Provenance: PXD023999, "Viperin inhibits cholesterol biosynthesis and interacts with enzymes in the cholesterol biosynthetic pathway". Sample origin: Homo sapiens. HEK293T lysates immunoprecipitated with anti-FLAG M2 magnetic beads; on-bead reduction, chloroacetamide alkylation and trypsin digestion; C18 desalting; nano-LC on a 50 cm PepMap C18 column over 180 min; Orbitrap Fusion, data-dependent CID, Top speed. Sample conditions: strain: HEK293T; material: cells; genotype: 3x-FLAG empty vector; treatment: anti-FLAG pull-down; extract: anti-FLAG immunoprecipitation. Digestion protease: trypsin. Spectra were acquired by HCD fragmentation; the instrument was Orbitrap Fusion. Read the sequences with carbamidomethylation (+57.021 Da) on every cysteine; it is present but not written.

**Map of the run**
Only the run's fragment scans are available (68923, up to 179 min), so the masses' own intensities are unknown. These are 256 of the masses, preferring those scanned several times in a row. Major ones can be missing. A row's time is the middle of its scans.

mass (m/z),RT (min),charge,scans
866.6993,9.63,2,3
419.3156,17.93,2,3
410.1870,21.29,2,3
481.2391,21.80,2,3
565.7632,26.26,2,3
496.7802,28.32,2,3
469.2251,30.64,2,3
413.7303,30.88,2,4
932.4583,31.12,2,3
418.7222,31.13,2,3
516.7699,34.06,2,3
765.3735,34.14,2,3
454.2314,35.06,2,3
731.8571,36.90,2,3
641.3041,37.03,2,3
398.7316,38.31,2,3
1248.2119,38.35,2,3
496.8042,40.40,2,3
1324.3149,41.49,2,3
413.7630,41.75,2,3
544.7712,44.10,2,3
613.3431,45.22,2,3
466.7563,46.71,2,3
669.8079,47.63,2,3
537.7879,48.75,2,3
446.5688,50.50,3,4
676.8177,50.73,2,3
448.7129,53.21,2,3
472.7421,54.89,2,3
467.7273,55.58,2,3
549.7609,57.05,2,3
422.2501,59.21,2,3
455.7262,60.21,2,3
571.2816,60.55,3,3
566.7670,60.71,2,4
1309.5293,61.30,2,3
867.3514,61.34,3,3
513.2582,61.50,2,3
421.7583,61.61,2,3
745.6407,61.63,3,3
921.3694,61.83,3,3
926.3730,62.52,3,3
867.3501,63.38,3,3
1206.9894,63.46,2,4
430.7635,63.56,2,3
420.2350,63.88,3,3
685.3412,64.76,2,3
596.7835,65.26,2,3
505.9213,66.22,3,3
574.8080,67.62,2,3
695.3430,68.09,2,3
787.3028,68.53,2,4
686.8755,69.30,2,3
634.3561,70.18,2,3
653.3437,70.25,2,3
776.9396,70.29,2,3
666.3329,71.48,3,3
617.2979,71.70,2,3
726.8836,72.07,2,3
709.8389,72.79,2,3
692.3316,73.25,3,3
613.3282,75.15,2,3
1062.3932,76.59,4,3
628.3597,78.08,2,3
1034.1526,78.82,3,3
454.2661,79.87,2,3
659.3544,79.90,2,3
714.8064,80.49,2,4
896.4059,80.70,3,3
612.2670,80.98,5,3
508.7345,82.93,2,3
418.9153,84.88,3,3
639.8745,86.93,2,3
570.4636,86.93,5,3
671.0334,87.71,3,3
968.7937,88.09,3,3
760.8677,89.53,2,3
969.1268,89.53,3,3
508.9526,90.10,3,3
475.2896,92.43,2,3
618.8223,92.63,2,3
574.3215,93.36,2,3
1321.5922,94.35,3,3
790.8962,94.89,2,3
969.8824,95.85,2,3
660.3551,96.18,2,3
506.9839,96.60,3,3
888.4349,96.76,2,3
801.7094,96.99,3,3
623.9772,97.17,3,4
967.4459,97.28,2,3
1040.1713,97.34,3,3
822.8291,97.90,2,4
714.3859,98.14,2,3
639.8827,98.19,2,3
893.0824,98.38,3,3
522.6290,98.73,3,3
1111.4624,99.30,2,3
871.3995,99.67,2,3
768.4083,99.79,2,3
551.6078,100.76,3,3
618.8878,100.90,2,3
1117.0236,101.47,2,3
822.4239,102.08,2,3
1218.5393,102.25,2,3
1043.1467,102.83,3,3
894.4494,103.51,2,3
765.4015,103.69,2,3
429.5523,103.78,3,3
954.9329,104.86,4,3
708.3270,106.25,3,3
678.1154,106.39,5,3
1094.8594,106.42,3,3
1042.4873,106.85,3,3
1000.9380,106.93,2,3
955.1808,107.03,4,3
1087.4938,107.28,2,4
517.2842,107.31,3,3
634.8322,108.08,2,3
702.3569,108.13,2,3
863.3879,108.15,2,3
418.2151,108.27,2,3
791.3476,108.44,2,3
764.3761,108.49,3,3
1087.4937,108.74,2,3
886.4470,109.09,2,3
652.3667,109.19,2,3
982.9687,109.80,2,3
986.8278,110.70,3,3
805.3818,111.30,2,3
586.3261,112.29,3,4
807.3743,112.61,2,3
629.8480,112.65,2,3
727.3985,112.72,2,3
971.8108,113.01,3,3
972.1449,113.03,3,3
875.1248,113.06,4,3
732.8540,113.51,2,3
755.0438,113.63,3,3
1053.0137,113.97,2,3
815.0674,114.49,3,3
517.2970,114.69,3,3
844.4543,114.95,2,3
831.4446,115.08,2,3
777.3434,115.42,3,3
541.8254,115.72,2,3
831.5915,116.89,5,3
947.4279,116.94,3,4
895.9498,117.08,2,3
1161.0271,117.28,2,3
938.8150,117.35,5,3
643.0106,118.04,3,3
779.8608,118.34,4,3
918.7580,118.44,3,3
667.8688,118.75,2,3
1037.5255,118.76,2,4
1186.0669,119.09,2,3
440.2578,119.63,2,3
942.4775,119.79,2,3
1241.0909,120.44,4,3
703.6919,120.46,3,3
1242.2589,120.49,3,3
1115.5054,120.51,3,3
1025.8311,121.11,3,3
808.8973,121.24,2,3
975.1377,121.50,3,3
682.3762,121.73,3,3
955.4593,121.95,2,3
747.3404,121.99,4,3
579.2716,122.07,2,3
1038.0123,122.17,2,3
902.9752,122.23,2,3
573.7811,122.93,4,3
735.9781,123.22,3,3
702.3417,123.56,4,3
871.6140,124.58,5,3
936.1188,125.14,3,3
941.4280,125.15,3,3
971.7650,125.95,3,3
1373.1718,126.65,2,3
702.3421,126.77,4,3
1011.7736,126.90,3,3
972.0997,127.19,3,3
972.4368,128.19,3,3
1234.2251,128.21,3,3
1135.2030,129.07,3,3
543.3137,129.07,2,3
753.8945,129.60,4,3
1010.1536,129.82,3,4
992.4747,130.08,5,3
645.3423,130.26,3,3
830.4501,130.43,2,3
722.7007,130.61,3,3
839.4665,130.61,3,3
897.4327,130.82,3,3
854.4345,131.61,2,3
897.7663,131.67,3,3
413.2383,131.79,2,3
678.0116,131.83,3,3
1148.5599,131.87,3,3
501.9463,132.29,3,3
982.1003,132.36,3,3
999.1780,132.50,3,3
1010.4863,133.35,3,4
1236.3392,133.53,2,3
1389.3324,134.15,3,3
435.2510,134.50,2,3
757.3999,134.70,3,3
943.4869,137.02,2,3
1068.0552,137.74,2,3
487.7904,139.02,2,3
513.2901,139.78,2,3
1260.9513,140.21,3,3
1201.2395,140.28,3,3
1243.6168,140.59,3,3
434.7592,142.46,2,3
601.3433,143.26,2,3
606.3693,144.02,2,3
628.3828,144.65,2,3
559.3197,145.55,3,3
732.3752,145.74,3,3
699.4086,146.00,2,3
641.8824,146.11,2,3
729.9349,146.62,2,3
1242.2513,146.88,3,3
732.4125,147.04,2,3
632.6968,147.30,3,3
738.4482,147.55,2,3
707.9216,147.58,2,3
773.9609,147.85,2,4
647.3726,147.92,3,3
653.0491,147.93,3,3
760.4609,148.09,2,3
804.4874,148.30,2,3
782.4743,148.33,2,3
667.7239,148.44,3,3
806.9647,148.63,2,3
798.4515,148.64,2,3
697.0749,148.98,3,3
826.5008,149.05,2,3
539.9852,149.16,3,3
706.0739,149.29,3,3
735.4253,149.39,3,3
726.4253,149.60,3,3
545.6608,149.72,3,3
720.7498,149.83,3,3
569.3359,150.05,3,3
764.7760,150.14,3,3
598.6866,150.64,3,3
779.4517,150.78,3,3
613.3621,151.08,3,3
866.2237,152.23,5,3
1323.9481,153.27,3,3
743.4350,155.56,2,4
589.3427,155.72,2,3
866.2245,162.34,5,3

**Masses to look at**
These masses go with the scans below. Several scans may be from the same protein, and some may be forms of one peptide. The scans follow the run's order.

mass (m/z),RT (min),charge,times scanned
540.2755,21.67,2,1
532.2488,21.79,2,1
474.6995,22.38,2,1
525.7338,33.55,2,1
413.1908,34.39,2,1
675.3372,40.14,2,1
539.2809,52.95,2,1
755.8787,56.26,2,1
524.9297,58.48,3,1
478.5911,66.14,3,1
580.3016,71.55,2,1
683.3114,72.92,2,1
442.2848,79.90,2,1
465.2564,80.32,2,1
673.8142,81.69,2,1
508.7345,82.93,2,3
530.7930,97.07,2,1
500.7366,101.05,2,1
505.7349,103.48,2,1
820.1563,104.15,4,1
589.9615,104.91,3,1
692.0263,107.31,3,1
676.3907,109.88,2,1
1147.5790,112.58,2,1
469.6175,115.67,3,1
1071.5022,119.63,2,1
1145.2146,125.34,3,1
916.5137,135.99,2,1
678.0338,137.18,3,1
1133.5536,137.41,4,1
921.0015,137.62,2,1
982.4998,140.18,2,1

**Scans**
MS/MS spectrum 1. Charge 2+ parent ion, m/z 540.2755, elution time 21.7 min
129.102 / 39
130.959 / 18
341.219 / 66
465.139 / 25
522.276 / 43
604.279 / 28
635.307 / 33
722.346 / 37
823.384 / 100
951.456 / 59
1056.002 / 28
Peaks accounted for:
ion	m/z
y6	635.307
y7	722.346
y8	823.384
y9	951.456
Leading candidate: KQTSGTSNTR (0.90)
Source protein: Protein SCAF11 (SCAF11, Q99590)

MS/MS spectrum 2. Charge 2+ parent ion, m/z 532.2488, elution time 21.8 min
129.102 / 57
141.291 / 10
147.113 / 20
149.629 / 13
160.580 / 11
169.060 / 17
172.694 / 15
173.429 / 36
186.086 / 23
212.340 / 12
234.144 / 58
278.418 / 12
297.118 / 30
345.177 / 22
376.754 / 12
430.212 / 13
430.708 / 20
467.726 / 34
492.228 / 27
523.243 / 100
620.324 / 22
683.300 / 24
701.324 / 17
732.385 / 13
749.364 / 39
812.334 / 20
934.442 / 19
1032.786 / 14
Peaks accounted for:
ion	m/z
y1	147.113
y2	234.144
y4	492.228
y5	620.324
y6	749.364
y8	934.442
y8 2+	467.726
y1-H2O	129.102
y3-H2O	345.177
y7-H2O 2+	430.212
y7-NH3 2+	430.708
b2-H2O	169.060
b3-H2O	297.118
b6-H2O	683.300
b7-H2O	812.334
precursor-H2O 2+	523.243
internal GQ	186.086
Leading candidate: EGQEKEESK (0.99)
Source protein: 26S proteasome non-ATPase regulatory subunit 7 (PSMD7, P51665)

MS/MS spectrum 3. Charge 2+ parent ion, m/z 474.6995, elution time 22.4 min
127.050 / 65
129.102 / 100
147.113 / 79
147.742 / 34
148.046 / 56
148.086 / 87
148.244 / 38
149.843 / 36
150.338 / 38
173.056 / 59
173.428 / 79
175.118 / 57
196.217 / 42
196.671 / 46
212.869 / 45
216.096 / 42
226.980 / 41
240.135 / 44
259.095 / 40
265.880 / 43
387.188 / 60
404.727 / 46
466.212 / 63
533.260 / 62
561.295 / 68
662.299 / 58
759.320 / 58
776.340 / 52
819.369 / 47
Peaks accounted for:
ion	m/z
y1	147.113
y4	533.260
y5	662.299
y6	776.340
b2	173.056
y1-H2O	129.102
y3-NH3	387.188
y6-NH3	759.320
Leading candidate: GDNEEQEK (0.99)
Source protein: Nuclear cap-binding protein subunit 2 (NCBP2, P52298)

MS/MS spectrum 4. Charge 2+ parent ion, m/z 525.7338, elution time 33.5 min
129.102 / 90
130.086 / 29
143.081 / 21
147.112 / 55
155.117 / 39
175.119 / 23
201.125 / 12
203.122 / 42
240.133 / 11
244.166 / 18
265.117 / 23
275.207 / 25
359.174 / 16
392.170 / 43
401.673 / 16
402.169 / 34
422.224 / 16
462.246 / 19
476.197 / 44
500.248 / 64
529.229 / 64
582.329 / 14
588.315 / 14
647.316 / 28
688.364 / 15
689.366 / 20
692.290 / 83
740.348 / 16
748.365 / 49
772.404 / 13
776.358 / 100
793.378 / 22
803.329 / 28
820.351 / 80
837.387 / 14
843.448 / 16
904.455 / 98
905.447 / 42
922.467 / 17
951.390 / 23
Peaks accounted for:
ion	m/z
y1	175.119
y3	392.170
y4	529.229
y4 2+	265.117
y5	692.290
y6	820.351
y7	951.390
y7 2+	476.197
b3	359.174
y6-NH3	803.329
y6-NH3 2+	402.169
a2	203.122
Leading candidate: VMQYHGCR (0.99)
Source protein: Exosome complex component 10 (EXOSC10, Q01780)

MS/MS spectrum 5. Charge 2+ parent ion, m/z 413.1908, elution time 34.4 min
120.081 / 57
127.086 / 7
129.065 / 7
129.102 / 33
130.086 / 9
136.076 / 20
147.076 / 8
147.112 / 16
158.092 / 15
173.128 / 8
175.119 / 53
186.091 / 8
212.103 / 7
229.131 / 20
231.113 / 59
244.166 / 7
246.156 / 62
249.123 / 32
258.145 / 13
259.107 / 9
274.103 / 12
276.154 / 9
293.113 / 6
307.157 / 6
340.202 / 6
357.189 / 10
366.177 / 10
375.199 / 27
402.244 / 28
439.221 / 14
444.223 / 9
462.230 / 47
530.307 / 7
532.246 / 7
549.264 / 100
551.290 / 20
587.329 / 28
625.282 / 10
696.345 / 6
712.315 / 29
Peaks accounted for:
ion	m/z
y1	175.119
y2	246.156
y3	375.199
y4	462.230
y5	549.264
y1-NH3	158.092
y2-NH3	229.131
y3-H2O	357.189
y4-H2O	444.223
b2-H2O	259.107
a2	249.123
immonium F	120.081
Leading candidate: EFSSEAR (0.99)
Source protein: Heat shock protein 75 kDa, mitochondrial (TRAP1, Q12931)
Further peaks fit a co-eluting peptide: LSGEYEK, charge 2, m/z 413.20; its peaks: y1 147.112, b3 258.145, y2 276.154, y3 439.221, y5 625.282, y6 712.315

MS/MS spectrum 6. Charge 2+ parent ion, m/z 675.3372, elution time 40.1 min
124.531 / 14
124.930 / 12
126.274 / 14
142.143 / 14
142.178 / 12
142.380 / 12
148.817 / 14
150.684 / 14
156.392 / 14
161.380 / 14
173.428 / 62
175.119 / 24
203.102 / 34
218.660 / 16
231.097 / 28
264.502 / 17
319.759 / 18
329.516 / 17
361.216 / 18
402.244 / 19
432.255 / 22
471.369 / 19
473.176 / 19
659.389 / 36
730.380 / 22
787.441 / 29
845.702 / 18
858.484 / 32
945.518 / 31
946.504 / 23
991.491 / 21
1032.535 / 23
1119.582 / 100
Peaks accounted for:
ion	m/z
y1	175.119
y3	361.216
y4	432.255
y6	659.389
y7	787.441
y8	858.484
y9	945.518
y10	1032.535
y11	1119.582
b2	231.097
a2	203.102
Leading candidate: TESSSAQQVAVSR (0.99)
Source protein: Bromodomain-containing protein 2 (BRD2, P25440)

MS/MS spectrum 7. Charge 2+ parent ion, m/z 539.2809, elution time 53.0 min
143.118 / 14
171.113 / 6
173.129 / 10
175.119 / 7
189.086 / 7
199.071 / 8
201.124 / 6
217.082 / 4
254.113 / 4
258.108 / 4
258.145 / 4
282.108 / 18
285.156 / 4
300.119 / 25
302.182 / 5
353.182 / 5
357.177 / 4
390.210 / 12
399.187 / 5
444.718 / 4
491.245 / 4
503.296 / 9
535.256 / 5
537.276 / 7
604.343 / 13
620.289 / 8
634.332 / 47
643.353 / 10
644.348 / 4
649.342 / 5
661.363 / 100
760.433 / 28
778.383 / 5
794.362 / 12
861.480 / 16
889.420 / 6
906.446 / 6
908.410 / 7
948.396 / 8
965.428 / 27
Peaks accounted for:
ion	m/z
y1	175.119
y3	390.210
y4	503.296
y5	604.343
y6	661.363
y7	760.433
y8	861.480
b2	217.082
y6-H2O	643.353
b2-H2O	199.071
b3-H2O	300.119
b4-H2O	399.187
a2	189.086
internal TV-CO	173.129
internal TV	201.124
internal TVG	258.145
Leading candidate: DTTVGTLSQR (0.99)
Source protein: 26S proteasome non-ATPase regulatory subunit 7 (PSMD7, P51665)
Further peaks fit a co-eluting peptide: IGNCPFSQR, charge 2, m/z 539.76; its peaks: b2 171.113, b3 285.156, y4 537.276, y5 634.332, y6 794.362, y7 908.410, y8 965.428

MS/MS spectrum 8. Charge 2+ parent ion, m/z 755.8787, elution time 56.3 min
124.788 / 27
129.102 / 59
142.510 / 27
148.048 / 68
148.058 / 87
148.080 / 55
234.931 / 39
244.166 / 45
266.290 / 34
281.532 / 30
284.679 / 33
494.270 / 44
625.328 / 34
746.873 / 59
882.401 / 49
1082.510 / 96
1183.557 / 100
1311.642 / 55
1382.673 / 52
Peaks accounted for:
ion	m/z
y7	882.401
y9	1082.510
y10	1183.557
y11	1311.642
y12	1382.673
precursor-H2O 2+	746.873
Leading candidate: KAQTSLESQFTDR (0.90)
Source protein: Thyroid transcription factor 1-associated protein 26 (CCDC59, Q9P031)

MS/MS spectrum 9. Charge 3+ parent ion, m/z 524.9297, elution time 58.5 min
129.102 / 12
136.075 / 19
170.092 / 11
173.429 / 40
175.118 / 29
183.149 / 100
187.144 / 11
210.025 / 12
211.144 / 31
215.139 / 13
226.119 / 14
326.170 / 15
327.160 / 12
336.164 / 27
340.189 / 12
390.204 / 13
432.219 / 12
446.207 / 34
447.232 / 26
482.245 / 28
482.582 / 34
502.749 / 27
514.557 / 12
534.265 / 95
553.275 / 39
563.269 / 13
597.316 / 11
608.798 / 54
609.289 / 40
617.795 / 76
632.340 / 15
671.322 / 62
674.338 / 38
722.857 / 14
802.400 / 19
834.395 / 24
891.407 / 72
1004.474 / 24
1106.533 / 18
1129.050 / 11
Peaks accounted for:
ion	m/z
y1	175.118
y4	447.232
y5	534.265
y6	671.322
y6 2+	336.164
y7	834.395
y8	891.407
y8 2+	446.207
y9 2+	502.749
y10 2+	553.275
y11 2+	617.795
y12 2+	674.338
y13 2+	722.857
y13 3+	482.245
b3	226.119
y6-H2O 2+	327.160
y11-H2O 2+	608.798
y11-NH3 2+	609.289
internal PI-CO	183.149
internal TL-CO	187.144
internal PI	211.144
internal TL	215.139
internal PIE	340.189
immonium Y	136.075
y13 3+ isotope	482.582
Leading candidate: GAPIETLGYHSASNR (0.99)
Source protein: Regulation of nuclear pre-mRNA domain-containing protein 2 (RPRD2, Q5VT52)

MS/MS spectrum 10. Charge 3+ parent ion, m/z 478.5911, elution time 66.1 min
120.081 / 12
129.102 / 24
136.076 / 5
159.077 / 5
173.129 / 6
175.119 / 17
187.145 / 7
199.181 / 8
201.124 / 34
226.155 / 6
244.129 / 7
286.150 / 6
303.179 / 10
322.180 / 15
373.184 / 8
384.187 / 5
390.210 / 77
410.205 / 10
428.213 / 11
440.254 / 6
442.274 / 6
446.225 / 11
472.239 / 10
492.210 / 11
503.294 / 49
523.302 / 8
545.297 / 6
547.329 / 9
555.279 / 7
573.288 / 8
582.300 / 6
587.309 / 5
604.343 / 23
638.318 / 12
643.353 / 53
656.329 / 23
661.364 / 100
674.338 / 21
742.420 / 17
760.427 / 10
Relative to scan 7, the neutral mass is about 356.20 Da heavier. The peaks in common include scan 7's y1, y3, y4, y5, y6 and y7. Moved by the same mass: that scan's b2 to 573.288 (b5 here).
Peaks accounted for:
ion	m/z
y1	175.119
y2	303.179
y3	390.210
y4	503.294
y5	604.343
y6	661.364
y7	760.427
b4	472.239
b5	573.288
b6	674.338
y2-NH3	286.150
y3-NH3	373.184
y6-H2O	643.353
y6-H2O 2+	322.180
y7-H2O	742.420
b5-H2O	555.279
b6-H2O	656.329
a2	201.124
a5	545.297
internal GT	159.077
internal KD	244.129
internal KDTT	446.225
Leading candidate: DIKDTTVGTLSQR (0.99)
Source protein: 26S proteasome non-ATPase regulatory subunit 7 (PSMD7, P51665)

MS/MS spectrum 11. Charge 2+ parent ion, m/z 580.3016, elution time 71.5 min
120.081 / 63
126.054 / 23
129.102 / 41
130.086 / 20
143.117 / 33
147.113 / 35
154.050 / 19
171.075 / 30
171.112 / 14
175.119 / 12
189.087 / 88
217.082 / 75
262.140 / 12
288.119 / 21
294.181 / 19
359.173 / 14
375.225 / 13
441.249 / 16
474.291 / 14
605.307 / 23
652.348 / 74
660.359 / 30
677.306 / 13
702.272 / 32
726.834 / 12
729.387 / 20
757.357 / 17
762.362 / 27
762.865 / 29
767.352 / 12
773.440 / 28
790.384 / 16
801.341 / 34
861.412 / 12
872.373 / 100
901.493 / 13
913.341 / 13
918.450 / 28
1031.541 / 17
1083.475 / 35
Peaks accounted for:
ion	m/z
y1	147.113
y2	262.140
y3	375.225
y4	474.291
y6	660.359
y7	773.440
y8	901.493
y1-H2O	129.102
y1-NH3	130.086
Leading candidate: NGSQIDAVLDK (0.90)
Source protein: Intermembrane lipid transfer protein VPS13C (VPS13C, Q709C8)

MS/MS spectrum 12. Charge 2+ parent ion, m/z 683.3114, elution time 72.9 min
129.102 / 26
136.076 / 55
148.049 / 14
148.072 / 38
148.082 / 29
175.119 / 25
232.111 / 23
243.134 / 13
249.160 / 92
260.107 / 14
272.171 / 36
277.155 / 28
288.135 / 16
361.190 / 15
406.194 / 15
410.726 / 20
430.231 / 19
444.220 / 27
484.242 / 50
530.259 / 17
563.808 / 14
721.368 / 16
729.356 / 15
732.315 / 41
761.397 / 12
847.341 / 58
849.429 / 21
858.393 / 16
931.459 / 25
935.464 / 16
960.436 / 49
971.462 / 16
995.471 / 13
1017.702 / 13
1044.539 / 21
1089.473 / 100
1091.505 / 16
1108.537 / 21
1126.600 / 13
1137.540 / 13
Peaks accounted for:
ion	m/z
y1	175.119
y2	272.171
y4	530.259
y6	732.315
y7	847.341
y8	960.436
y9	1089.473
b2	277.155
b3	406.194
a2	249.160
internal IE	243.134
immonium Y	136.076
Leading candidate: YIEIDSDEEPR (0.99)
Source protein: Protein SDA1 homolog (SDAD1, Q9NVU7)

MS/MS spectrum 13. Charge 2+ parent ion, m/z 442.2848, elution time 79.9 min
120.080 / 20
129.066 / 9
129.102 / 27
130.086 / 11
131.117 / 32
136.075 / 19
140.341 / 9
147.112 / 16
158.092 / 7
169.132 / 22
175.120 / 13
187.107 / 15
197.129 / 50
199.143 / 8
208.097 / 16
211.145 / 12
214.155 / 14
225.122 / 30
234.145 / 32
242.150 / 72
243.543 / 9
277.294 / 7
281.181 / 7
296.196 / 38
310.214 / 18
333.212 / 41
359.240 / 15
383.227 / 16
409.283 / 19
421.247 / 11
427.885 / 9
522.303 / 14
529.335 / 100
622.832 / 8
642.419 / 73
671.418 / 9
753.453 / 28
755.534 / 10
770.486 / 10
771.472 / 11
Peaks accounted for:
ion	m/z
y1	147.112
y2	234.145
y3	333.212
y5	529.335
y6	642.419
y7	770.486
b2	242.150
y1-H2O	129.102
y1-NH3	130.086
y7-NH3	753.453
b2-NH3	225.122
a2	214.155
internal PV-CO	169.132
internal VS	187.107
internal PV	197.129
internal VV	199.143
internal LP	211.145
internal PVV	296.196
internal LPV	310.214
internal PVVS	383.227
internal LPVV	409.283
Leading candidate: IQLPVVSK (0.99)
Source protein: Proliferation marker protein Ki-67 (MKI67, P46013)

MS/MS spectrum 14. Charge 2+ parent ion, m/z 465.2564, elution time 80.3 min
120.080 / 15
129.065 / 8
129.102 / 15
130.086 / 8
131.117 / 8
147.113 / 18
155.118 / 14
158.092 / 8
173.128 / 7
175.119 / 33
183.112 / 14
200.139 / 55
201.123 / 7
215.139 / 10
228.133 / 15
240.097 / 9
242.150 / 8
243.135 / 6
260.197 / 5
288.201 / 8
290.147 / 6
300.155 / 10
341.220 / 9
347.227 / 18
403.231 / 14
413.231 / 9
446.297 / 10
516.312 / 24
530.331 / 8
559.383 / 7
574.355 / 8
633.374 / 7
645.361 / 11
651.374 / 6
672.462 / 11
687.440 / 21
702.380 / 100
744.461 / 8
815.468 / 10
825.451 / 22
Peaks accounted for:
ion	m/z
y1	175.119
y2	290.147
y3	403.231
y4	516.312
y5	645.361
y6	702.380
y7	815.468
b2	228.133
y1-NH3	158.092
a2	200.139
internal EL-CO	215.139
internal EL	243.135
internal LGE	300.155
Leading candidate: NLGELIDR (0.99)
Source protein: Vacuolar protein sorting-associated protein 53 homolog (VPS53, Q5VIR6)

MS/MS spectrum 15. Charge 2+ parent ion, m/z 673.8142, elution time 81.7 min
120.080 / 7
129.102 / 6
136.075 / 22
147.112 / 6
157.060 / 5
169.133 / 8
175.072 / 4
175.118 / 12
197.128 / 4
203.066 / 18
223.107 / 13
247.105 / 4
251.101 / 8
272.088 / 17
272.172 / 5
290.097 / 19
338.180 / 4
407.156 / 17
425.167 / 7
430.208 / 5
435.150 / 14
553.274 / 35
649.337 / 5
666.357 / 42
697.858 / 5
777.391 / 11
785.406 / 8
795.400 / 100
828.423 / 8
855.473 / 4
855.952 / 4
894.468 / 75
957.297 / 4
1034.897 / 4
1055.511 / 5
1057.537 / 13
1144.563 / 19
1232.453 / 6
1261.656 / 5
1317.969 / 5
Peaks accounted for:
ion	m/z
y1	175.118
y2	338.180
y4	553.274
y5	666.357
y6	795.400
y7	894.468
y8	1057.537
y9	1144.563
b2	203.066
b3	290.097
y5-NH3	649.337
y6-H2O	777.391
b3-H2O	272.088
b4-H2O	435.150
a2	175.072
internal SY-CO	223.107
internal SY	251.101
immonium Y	136.075
Leading candidate: SDSYVELSQYR (0.99)
Source protein: Nuclear cap-binding protein subunit 2 (NCBP2, P52298)

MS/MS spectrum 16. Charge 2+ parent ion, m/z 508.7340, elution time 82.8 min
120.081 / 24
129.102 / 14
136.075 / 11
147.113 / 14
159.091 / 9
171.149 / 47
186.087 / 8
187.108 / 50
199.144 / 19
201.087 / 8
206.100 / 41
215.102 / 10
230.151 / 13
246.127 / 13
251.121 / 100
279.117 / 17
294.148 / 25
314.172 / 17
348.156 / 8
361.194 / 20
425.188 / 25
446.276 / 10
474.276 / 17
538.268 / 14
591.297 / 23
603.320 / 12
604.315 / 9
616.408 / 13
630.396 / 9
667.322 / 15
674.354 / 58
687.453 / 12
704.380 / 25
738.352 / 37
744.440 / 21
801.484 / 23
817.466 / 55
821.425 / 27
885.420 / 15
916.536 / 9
Peaks accounted for:
ion	m/z
y1	147.113
y2	294.148
y3	425.188
y4	538.268
y5	667.322
y6	738.352
y7	885.420
b2	279.117
y1-H2O	129.102
y2-CH4SO	230.151
y4-CH4SO	474.276
y5-CH4SO	603.320
y6-CH4SO	674.354
y7-CH4SO	821.425
a2	251.121
internal AEI	314.172
internal FAE	348.156
immonium F	120.081
Leading candidate: MFAEIMM(ox)K (0.95)
Source protein: U4/U6 small nuclear ribonucleoprotein Prp31 (PRPF31, Q8WWY3)

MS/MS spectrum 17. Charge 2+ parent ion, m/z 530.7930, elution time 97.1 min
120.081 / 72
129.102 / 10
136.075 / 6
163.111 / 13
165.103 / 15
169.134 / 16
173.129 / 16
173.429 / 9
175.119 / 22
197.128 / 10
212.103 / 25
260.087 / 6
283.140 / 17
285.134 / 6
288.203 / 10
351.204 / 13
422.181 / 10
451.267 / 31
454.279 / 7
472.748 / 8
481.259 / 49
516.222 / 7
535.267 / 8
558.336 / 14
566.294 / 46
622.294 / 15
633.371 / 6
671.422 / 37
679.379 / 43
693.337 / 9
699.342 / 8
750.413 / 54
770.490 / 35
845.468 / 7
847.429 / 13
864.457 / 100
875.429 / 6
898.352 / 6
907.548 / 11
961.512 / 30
Peaks accounted for:
ion	m/z
y1	175.119
y2	288.203
y3	451.267
y4	566.294
y5	679.379
y6	750.413
y7	864.457
y8	961.512
y8 2+	481.259
b2	197.128
y7-NH3	847.429
y8-NH3 2+	472.748
a2	169.134
internal PN	212.103
internal PNA	283.140
immonium Y	136.075
Leading candidate: VPNALDYIR (0.99)
Source protein: U4/U6 small nuclear ribonucleoprotein Prp31 (PRPF31, Q8WWY3)

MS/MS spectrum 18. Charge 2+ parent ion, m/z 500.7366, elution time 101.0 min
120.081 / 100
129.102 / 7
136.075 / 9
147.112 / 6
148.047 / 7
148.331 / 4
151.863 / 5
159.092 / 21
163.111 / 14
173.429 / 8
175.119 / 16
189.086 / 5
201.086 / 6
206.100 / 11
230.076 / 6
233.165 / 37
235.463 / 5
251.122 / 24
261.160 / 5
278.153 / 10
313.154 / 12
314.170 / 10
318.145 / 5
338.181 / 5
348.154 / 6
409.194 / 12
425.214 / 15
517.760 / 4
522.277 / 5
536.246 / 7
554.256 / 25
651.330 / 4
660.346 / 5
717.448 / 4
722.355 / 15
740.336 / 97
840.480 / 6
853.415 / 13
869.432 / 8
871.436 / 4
Against scan 16, the neutral mass is about 15.99 Da lighter. Recurring here: scan 16's y1. Moved by the same mass: that scan's y2 to 278.153, y3 to 409.194, y4 to 522.277, y5 to 651.330, y6 to 722.355.
Peaks accounted for:
ion	m/z
y1	147.112
y2	278.153
y3	409.194
y4	522.277
y5	651.330
y6	722.355
y7	869.432
y1-H2O	129.102
a2	251.122
internal AEI	314.170
internal FAE	348.154
immonium F	120.081
Leading candidate: MFAEIMMK (0.99)
Source protein: U4/U6 small nuclear ribonucleoprotein Prp31 (PRPF31, Q8WWY3)
Further peaks fit a co-eluting peptide: FLWESYR, charge 2, m/z 500.75; its peaks: y1 175.119, b2 261.160, y2 338.181, y3 425.214, y4 554.256, y5 740.336, y6 853.415

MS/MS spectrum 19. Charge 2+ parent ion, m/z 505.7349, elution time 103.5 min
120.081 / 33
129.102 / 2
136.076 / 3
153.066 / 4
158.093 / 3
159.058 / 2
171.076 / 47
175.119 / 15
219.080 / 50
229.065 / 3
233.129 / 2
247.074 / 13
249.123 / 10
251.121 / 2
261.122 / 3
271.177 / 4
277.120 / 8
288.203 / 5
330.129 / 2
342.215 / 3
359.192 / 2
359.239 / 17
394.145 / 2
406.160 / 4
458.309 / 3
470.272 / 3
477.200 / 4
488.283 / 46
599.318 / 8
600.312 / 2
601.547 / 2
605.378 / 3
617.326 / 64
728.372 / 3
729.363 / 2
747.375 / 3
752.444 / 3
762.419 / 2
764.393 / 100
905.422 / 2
Peaks accounted for:
ion	m/z
y1	175.119
y2	288.203
y3	359.239
y4	488.283
y5	617.326
y6	764.393
b2	247.074
b3	394.145
y1-NH3	158.093
y2-NH3	271.177
y3-NH3	342.215
y4-H2O	470.272
y5-H2O	599.318
b2-H2O	229.065
a2	219.080
internal FE-CO	249.123
internal FE	277.120
internal EEA	330.129
internal FEE	406.160
internal FEEA	477.200
immonium F	120.081
Leading candidate: DMFEEALR (0.99)
Source protein: DNA replication licensing factor MCM4 (MCM4, P33991)

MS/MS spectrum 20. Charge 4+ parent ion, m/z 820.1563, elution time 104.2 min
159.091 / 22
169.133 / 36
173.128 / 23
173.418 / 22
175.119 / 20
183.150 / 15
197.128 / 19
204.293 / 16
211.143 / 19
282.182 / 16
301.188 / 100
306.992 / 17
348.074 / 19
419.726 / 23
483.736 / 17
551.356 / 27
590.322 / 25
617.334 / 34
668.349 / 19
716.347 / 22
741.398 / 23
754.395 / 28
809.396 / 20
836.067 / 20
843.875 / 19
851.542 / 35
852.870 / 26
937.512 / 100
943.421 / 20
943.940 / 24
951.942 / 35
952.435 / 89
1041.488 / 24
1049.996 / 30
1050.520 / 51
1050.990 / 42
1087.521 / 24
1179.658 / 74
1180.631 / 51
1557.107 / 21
Peaks accounted for:
ion	m/z
y1	175.119
y5	617.334
y6	754.395
y9	1087.521
y16 2+	951.942
y18 2+	1049.996
b6	741.398
b7 2+	419.726
b8	937.512
b10	1179.658
b10 2+	590.322
y16-NH3 2+	943.421
y18-NH3 2+	1041.488
Leading candidate: LDQDRLPVIEPVSINEENEGFEHNTQVR (0.90)
Source protein: Non-structural maintenance of chromosomes element 4 homolog A (NSMCE4A, Q9NXX6)

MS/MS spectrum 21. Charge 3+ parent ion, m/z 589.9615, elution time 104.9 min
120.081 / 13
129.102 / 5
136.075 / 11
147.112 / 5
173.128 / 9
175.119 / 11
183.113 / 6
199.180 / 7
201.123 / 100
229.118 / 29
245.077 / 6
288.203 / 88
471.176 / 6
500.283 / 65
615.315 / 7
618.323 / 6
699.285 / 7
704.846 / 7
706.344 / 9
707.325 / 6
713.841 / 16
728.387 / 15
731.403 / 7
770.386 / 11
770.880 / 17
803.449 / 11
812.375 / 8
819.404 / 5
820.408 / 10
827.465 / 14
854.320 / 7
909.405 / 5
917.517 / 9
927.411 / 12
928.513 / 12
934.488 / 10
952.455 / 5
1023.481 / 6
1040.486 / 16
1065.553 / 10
Peaks accounted for:
ion	m/z
y1	175.119
y2	288.203
y4	500.283
y5	615.315
y6	728.387
y7	827.465
y8	928.513
y9	1065.553
y12 2+	713.841
y13 2+	770.386
b2	229.118
b9	1040.486
y12-H2O 2+	704.846
a2	201.123
Leading candidate: DLLSCNHTVLDPDLR (0.99)
Source protein: Protein SDA1 homolog (SDAD1, Q9NVU7)

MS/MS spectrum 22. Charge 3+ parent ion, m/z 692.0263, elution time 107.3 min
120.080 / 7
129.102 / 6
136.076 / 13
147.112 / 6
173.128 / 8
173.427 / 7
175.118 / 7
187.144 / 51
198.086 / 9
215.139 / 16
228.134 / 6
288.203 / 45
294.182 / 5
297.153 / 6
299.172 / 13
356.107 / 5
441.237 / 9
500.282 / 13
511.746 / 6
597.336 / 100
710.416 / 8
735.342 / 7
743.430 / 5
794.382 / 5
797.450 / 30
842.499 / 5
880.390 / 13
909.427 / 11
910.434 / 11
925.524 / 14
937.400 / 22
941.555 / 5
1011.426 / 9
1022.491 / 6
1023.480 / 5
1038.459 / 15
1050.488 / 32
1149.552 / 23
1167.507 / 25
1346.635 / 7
Peaks accounted for:
ion	m/z
y1	175.118
y2	288.203
y4	500.282
y5	597.336
y5 2+	299.172
y6	710.416
y7	797.450
y8	925.524
b6	735.342
b8	937.400
b9	1050.488
b10	1149.552
b12-H2O	1346.635
a9	1022.491
internal VQ	228.134
immonium Y	136.076
Leading candidate: TGYIYHSDIVQSLPPDLR (0.99)
Source protein: U4/U6 small nuclear ribonucleoprotein Prp31 (PRPF31, Q8WWY3)

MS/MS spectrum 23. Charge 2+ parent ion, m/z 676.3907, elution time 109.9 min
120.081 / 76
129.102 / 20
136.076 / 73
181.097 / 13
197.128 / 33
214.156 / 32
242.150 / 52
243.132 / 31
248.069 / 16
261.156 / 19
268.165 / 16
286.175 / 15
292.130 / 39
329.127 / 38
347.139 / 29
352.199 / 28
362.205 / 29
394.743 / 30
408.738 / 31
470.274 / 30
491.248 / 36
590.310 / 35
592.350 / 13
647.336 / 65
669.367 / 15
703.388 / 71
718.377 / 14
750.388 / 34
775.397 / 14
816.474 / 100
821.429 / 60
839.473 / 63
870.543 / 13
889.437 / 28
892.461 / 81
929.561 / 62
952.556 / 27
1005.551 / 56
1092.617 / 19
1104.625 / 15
Peaks accounted for:
ion	m/z
b6	703.388
b6 2+	352.199
b7	816.474
b7 2+	408.738
b8	929.561
b9	1092.617
y2-H2O	242.150
y2-NH3	243.132
internal PINHQ	590.310
immonium Y	136.076
Leading candidate: LPINHQIIYQL (0.55)
Source protein: 26S proteasome non-ATPase regulatory subunit 7 (PSMD7, P51665), if the peptide is right

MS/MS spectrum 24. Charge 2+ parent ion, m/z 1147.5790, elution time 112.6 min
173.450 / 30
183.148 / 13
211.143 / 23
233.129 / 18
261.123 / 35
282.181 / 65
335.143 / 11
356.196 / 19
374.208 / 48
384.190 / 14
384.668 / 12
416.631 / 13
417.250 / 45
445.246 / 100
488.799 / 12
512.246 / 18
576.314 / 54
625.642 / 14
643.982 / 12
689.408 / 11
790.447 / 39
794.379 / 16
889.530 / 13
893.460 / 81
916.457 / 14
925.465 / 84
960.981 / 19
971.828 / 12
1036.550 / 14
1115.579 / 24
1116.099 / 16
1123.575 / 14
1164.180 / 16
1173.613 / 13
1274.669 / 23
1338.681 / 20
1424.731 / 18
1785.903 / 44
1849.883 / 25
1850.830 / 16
Peaks accounted for:
ion	m/z
y5	576.314
y6	689.408
y7	790.447
y8	889.530
y9	1036.550
y10	1123.575
y12	1338.681
y18	1849.883
y18 2+	925.465
y19 2+	960.981
b2	261.123
b3	374.208
b4	445.246
y18-CH4SO 2+	893.460
y18-H2O 2+	916.457
b3-H2O	356.196
a2	233.129
a4	417.250
precursor-CH4SO 2+	1115.579
internal PL-CO	183.148
internal PL	211.143
internal PLA	282.181
internal PGSAA	384.190
internal PGSAAQ	512.246
Leading candidate: YPLAPGSAAQTNSM(ox)VTLGCLVK (0.90)

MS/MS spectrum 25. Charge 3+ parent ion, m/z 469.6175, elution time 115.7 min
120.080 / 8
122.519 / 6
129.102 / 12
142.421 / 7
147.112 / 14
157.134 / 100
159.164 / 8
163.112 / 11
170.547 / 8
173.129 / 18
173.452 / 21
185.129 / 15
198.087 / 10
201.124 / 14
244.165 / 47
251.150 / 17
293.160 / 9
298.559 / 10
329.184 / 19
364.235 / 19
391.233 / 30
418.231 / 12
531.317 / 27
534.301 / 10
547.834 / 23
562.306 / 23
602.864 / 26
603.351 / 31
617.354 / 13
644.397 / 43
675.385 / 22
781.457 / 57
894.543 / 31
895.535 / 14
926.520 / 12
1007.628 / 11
Peaks accounted for:
ion	m/z
y1	147.112
y2	244.165
y4	418.231
y5	531.317
y6	644.397
y7	781.457
y7 2+	391.233
y8	894.543
y9	1007.628
y10 2+	547.834
b2	185.129
y1-H2O	129.102
y11-H2O 2+	602.864
y11-NH3 2+	603.351
a2	157.134
internal SL-CO	173.129
internal SL	201.124
internal LH	251.150
internal LQS	329.184
internal LLH	364.235
Leading candidate: ALQSLLHLLSSPK (0.99)
Source protein: Importin subunit alpha-5 (KPNA1, P52294)

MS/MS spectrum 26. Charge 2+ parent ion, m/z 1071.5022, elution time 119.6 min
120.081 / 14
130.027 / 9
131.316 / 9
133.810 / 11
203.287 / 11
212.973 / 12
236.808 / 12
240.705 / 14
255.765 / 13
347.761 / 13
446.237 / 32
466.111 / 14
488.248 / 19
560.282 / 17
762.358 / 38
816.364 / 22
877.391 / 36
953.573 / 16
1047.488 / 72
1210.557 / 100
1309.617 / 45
Peaks accounted for:
ion	m/z
y4	446.237
y5	560.282
y7	762.358
y8	877.391
y10	1047.488
y11	1210.557
y12	1309.617
b8-NH3	816.364
immonium F	120.081
Leading candidate: ETFGVNNAVYGIDAMNPSSR (0.90)
Source protein: Eukaryotic translation initiation factor 3 subunit J (EIF3J, O75822)

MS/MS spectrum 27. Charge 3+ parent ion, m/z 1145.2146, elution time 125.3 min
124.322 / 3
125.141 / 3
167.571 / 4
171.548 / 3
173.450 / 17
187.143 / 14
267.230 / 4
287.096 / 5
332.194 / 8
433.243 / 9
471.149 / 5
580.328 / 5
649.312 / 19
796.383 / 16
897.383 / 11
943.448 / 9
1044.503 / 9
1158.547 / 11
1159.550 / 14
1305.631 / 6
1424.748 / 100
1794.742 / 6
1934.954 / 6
Peaks accounted for: no ion series assigned
Leading candidate: no confident match

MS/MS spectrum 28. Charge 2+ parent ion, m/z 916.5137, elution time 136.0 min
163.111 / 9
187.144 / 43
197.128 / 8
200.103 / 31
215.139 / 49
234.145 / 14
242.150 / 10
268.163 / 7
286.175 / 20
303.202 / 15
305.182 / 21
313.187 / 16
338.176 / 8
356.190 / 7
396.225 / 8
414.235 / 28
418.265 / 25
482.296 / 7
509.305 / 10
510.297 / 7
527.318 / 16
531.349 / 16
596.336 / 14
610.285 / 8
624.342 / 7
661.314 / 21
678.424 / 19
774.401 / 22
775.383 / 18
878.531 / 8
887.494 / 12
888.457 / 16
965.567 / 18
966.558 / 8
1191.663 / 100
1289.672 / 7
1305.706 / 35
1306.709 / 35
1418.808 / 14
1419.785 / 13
Peaks accounted for:
ion	m/z
y2	234.145
y3	305.182
y4	418.265
y5	531.349
y6	678.424
y8	878.531
y9	965.567
y11	1191.663
y11 2+	596.336
y12	1305.706
b2	215.139
b3	286.175
b4	414.235
b5	527.318
b2-H2O	197.128
b3-H2O	268.163
b4-H2O	396.225
b5-H2O	509.305
b5-NH3	510.297
b6-NH3	624.342
a2	187.144
internal AQ	200.103
internal QL	242.150
internal LAQ	313.187
internal QLN	356.190
y12 isotope	1306.709
Leading candidate: TLAQLNPESSLFIIASK (0.99)
Source protein: Glucose-6-phosphate isomerase (GPI, P06744)

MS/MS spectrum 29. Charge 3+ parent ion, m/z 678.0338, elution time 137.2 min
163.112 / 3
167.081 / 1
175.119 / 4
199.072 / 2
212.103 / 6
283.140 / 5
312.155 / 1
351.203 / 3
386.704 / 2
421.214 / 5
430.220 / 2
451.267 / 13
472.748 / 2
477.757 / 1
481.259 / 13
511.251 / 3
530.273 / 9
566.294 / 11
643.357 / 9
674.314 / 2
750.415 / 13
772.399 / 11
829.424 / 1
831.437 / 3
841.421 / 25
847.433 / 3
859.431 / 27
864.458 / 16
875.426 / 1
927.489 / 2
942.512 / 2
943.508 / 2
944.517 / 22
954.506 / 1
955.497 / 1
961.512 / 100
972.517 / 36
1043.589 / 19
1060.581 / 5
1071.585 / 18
Relative to scan 17, this peptide measures about 971.51 Da heavier. Recurring here: that scan's y1, y3, y4, y6, y7, y8 and y8 2+.
Peaks accounted for:
ion	m/z
y1	175.119
y3	451.267
y4	566.294
y6	750.415
y7	864.458
y8	961.512
y8 2+	481.259
y9	1060.581
b4	530.273
b5	643.357
b6	772.399
b6 2+	386.704
b7	859.431
b7 2+	430.220
b8	972.517
b9	1071.585
y7-NH3	847.433
y8-H2O	943.508
y8-NH3 2+	472.748
b7-H2O	841.421
b7-H2O 2+	421.214
b8-H2O	954.506
b8-NH3	955.497
b8-H2O 2+	477.757
a7	831.437
a8	944.517
a9	1043.589
internal PN	212.103
internal PNA	283.140
internal PNALD	511.251
internal PNALDY	674.314
Leading candidate: RFPELESLVPNALDYIR (0.99)
Source protein: U4/U6 small nuclear ribonucleoprotein Prp31 (PRPF31, Q8WWY3)

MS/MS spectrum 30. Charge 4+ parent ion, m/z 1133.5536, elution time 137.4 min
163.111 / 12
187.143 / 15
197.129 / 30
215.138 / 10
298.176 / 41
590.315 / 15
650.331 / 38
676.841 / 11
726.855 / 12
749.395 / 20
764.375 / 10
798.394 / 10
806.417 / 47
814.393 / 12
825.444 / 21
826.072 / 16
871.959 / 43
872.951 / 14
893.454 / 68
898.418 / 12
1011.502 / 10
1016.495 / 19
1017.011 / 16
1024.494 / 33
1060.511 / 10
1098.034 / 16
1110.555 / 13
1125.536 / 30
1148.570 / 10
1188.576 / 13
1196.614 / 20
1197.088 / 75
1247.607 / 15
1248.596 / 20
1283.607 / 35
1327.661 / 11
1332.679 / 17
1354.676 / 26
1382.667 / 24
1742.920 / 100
Peaks accounted for:
ion	m/z
y9	1011.502
y11	1125.536
y13 2+	676.841
b16	1742.920
b16 2+	871.959
b25 3+	1016.495
b36 3+	1354.676
Leading candidate: SLGVHLSFIRSTELDSNWNWFQLRCMQVGGNANATAFFR selected as M+1 (0.20) / SLGVHLSFIRSTELDSN(deam)WNWFQLRCMQVGGNANATAFFR (0.05) / SLGVHLSFIRSTELDSNWN(deam)WFQLRCMQVGGNANATAFFR (0.05)
A deamidated peptide is hard to tell from a heavier isotope of the unmodified one.
Source protein: ADP-ribosylation factor GTPase-activating protein 2 (ARFGAP2, Q8N6H7), if the peptide is right

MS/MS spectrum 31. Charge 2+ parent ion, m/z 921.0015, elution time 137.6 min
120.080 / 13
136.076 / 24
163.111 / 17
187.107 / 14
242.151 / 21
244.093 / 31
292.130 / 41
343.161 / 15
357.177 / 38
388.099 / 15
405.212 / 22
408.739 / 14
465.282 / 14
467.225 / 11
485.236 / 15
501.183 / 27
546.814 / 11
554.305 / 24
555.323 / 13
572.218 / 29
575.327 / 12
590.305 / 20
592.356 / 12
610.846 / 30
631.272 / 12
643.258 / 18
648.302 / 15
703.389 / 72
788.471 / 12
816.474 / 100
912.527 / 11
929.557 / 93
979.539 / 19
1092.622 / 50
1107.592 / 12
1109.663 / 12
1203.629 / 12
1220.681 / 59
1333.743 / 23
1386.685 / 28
Peaks accounted for:
ion	m/z
b5	575.327
b6	703.389
b7	816.474
b7 2+	408.739
b8	929.557
b8 2+	465.282
b9	1092.622
b9 2+	546.814
b10	1220.681
b10 2+	610.846
b8-NH3	912.527
internal QI	242.151
internal QD	244.093
internal YQ	292.130
internal QDV	343.161
internal LQD	357.177
internal IYQ	405.212
internal QLQD	485.236
internal PINHQ	590.305
immonium F	120.080
immonium Y	136.076
Leading candidate: LPINHQIIYQLQDVF (0.99)
Source protein: 26S proteasome non-ATPase regulatory subunit 7 (PSMD7, P51665)

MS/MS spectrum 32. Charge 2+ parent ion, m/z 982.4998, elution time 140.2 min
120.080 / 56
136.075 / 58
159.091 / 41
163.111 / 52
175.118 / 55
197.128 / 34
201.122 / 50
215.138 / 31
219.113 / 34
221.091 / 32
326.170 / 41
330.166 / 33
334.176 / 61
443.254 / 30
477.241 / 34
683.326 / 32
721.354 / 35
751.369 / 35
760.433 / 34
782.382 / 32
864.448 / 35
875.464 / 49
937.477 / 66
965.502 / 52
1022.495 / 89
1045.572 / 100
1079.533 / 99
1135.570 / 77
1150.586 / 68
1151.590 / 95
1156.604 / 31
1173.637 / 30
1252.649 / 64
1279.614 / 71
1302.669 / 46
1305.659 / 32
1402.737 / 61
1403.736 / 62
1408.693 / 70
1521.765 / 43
Peaks accounted for:
ion	m/z
y1	175.118
y6	751.369
y7	864.448
y8	965.502
y9	1079.533
y10	1150.586
y11	1279.614
y12	1408.693
y13	1521.765
b2	215.138
b4	443.254
b2-H2O	197.128
b3-H2O	326.170
internal TEV	330.166
immonium F	120.080
y10 isotope	1151.590
Leading candidate: LTEVLEEANTLFNEVSR (0.99)
Source protein: Non-structural maintenance of chromosomes element 4 homolog A (NSMCE4A, Q9NXX6)

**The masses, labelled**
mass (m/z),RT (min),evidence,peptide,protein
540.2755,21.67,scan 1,KQTSGTSNTR,SCAF11
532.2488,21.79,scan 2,EGQEKEESK,PSMD7
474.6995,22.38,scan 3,GDNEEQEK,NCBP2
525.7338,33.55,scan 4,VMQYHGCR,EXOSC10
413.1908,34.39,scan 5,EFSSEAR,TRAP1
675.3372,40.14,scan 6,TESSSAQQVAVSR,BRD2
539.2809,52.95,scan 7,DTTVGTLSQR,PSMD7
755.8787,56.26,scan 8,KAQTSLESQFTDR,CCDC59
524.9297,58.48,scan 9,GAPIETLGYHSASNR,RPRD2
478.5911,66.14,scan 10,DIKDTTVGTLSQR,PSMD7
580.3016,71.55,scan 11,NGSQIDAVLDK,VPS13C
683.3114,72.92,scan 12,YIEIDSDEEPR,SDAD1
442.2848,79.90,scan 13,IQLPVVSK,MKI67
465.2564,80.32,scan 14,NLGELIDR,VPS53
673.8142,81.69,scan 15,SDSYVELSQYR,NCBP2
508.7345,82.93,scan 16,MFAEIMM(ox)K,PRPF31
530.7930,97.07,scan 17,VPNALDYIR,PRPF31
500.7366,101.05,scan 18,MFAEIMMK,PRPF31
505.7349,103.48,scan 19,DMFEEALR,MCM4
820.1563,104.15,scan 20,LDQDRLPVIEPVSINEENEGFEHNTQVR,NSMCE4A
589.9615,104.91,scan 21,DLLSCNHTVLDPDLR,SDAD1
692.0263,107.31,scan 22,TGYIYHSDIVQSLPPDLR,PRPF31
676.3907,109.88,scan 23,LPINHQIIYQL (uncertain),"PSMD7, if the peptide is right"
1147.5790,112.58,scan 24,YPLAPGSAAQTNSM(ox)VTLGCLVK,-
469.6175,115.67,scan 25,ALQSLLHLLSSPK,KPNA1
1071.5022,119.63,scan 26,ETFGVNNAVYGIDAMNPSSR,EIF3J
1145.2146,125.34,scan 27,unknown,-
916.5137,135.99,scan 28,TLAQLNPESSLFIIASK,GPI
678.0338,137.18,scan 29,RFPELESLVPNALDYIR,PRPF31
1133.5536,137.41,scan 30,SLGVHLSFIRSTELDSNWNWFQLRCMQVGGNANATAFFR selected as M+1 (only a guess),"ARFGAP2, if the peptide is right"
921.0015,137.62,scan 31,LPINHQIIYQLQDVF,PSMD7
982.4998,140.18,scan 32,LTEVLEEANTLFNEVSR,NSMCE4A

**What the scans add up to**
- Scans 2, 7, 10 and 31: 4 peptides of 26S proteasome non-ATPase regulatory subunit 7 (PSMD7, P51665). These scans cover residues 178-190, 220-234 and 289-297 of its 324 residues. Scan 23 may belong here too.
- Scans 3 and 15: 2 peptides of Nuclear cap-binding protein subunit 2 (NCBP2, P52298). These scans cover residues 11-21 and 27-34 of its 156 residues.
- Scans 12 and 21: 2 peptides of Protein SDA1 homolog (SDAD1, Q9NVU7). These scans cover residues 83-97 and 580-590 of its 687 residues.
- Scans 16, 17, 18, 22 and 29: 4 peptides of U4/U6 small nuclear ribonucleoprotein Prp31 (PRPF31, Q8WWY3). These scans cover residues 59-66, 121-137 and 271-288 of its 499 residues.
- Scans 20 and 32: 2 peptides of Non-structural maintenance of chromosomes element 4 homolog A (NSMCE4A, Q9NXX6). These scans cover residues 110-126 and 321-348 of its 385 residues.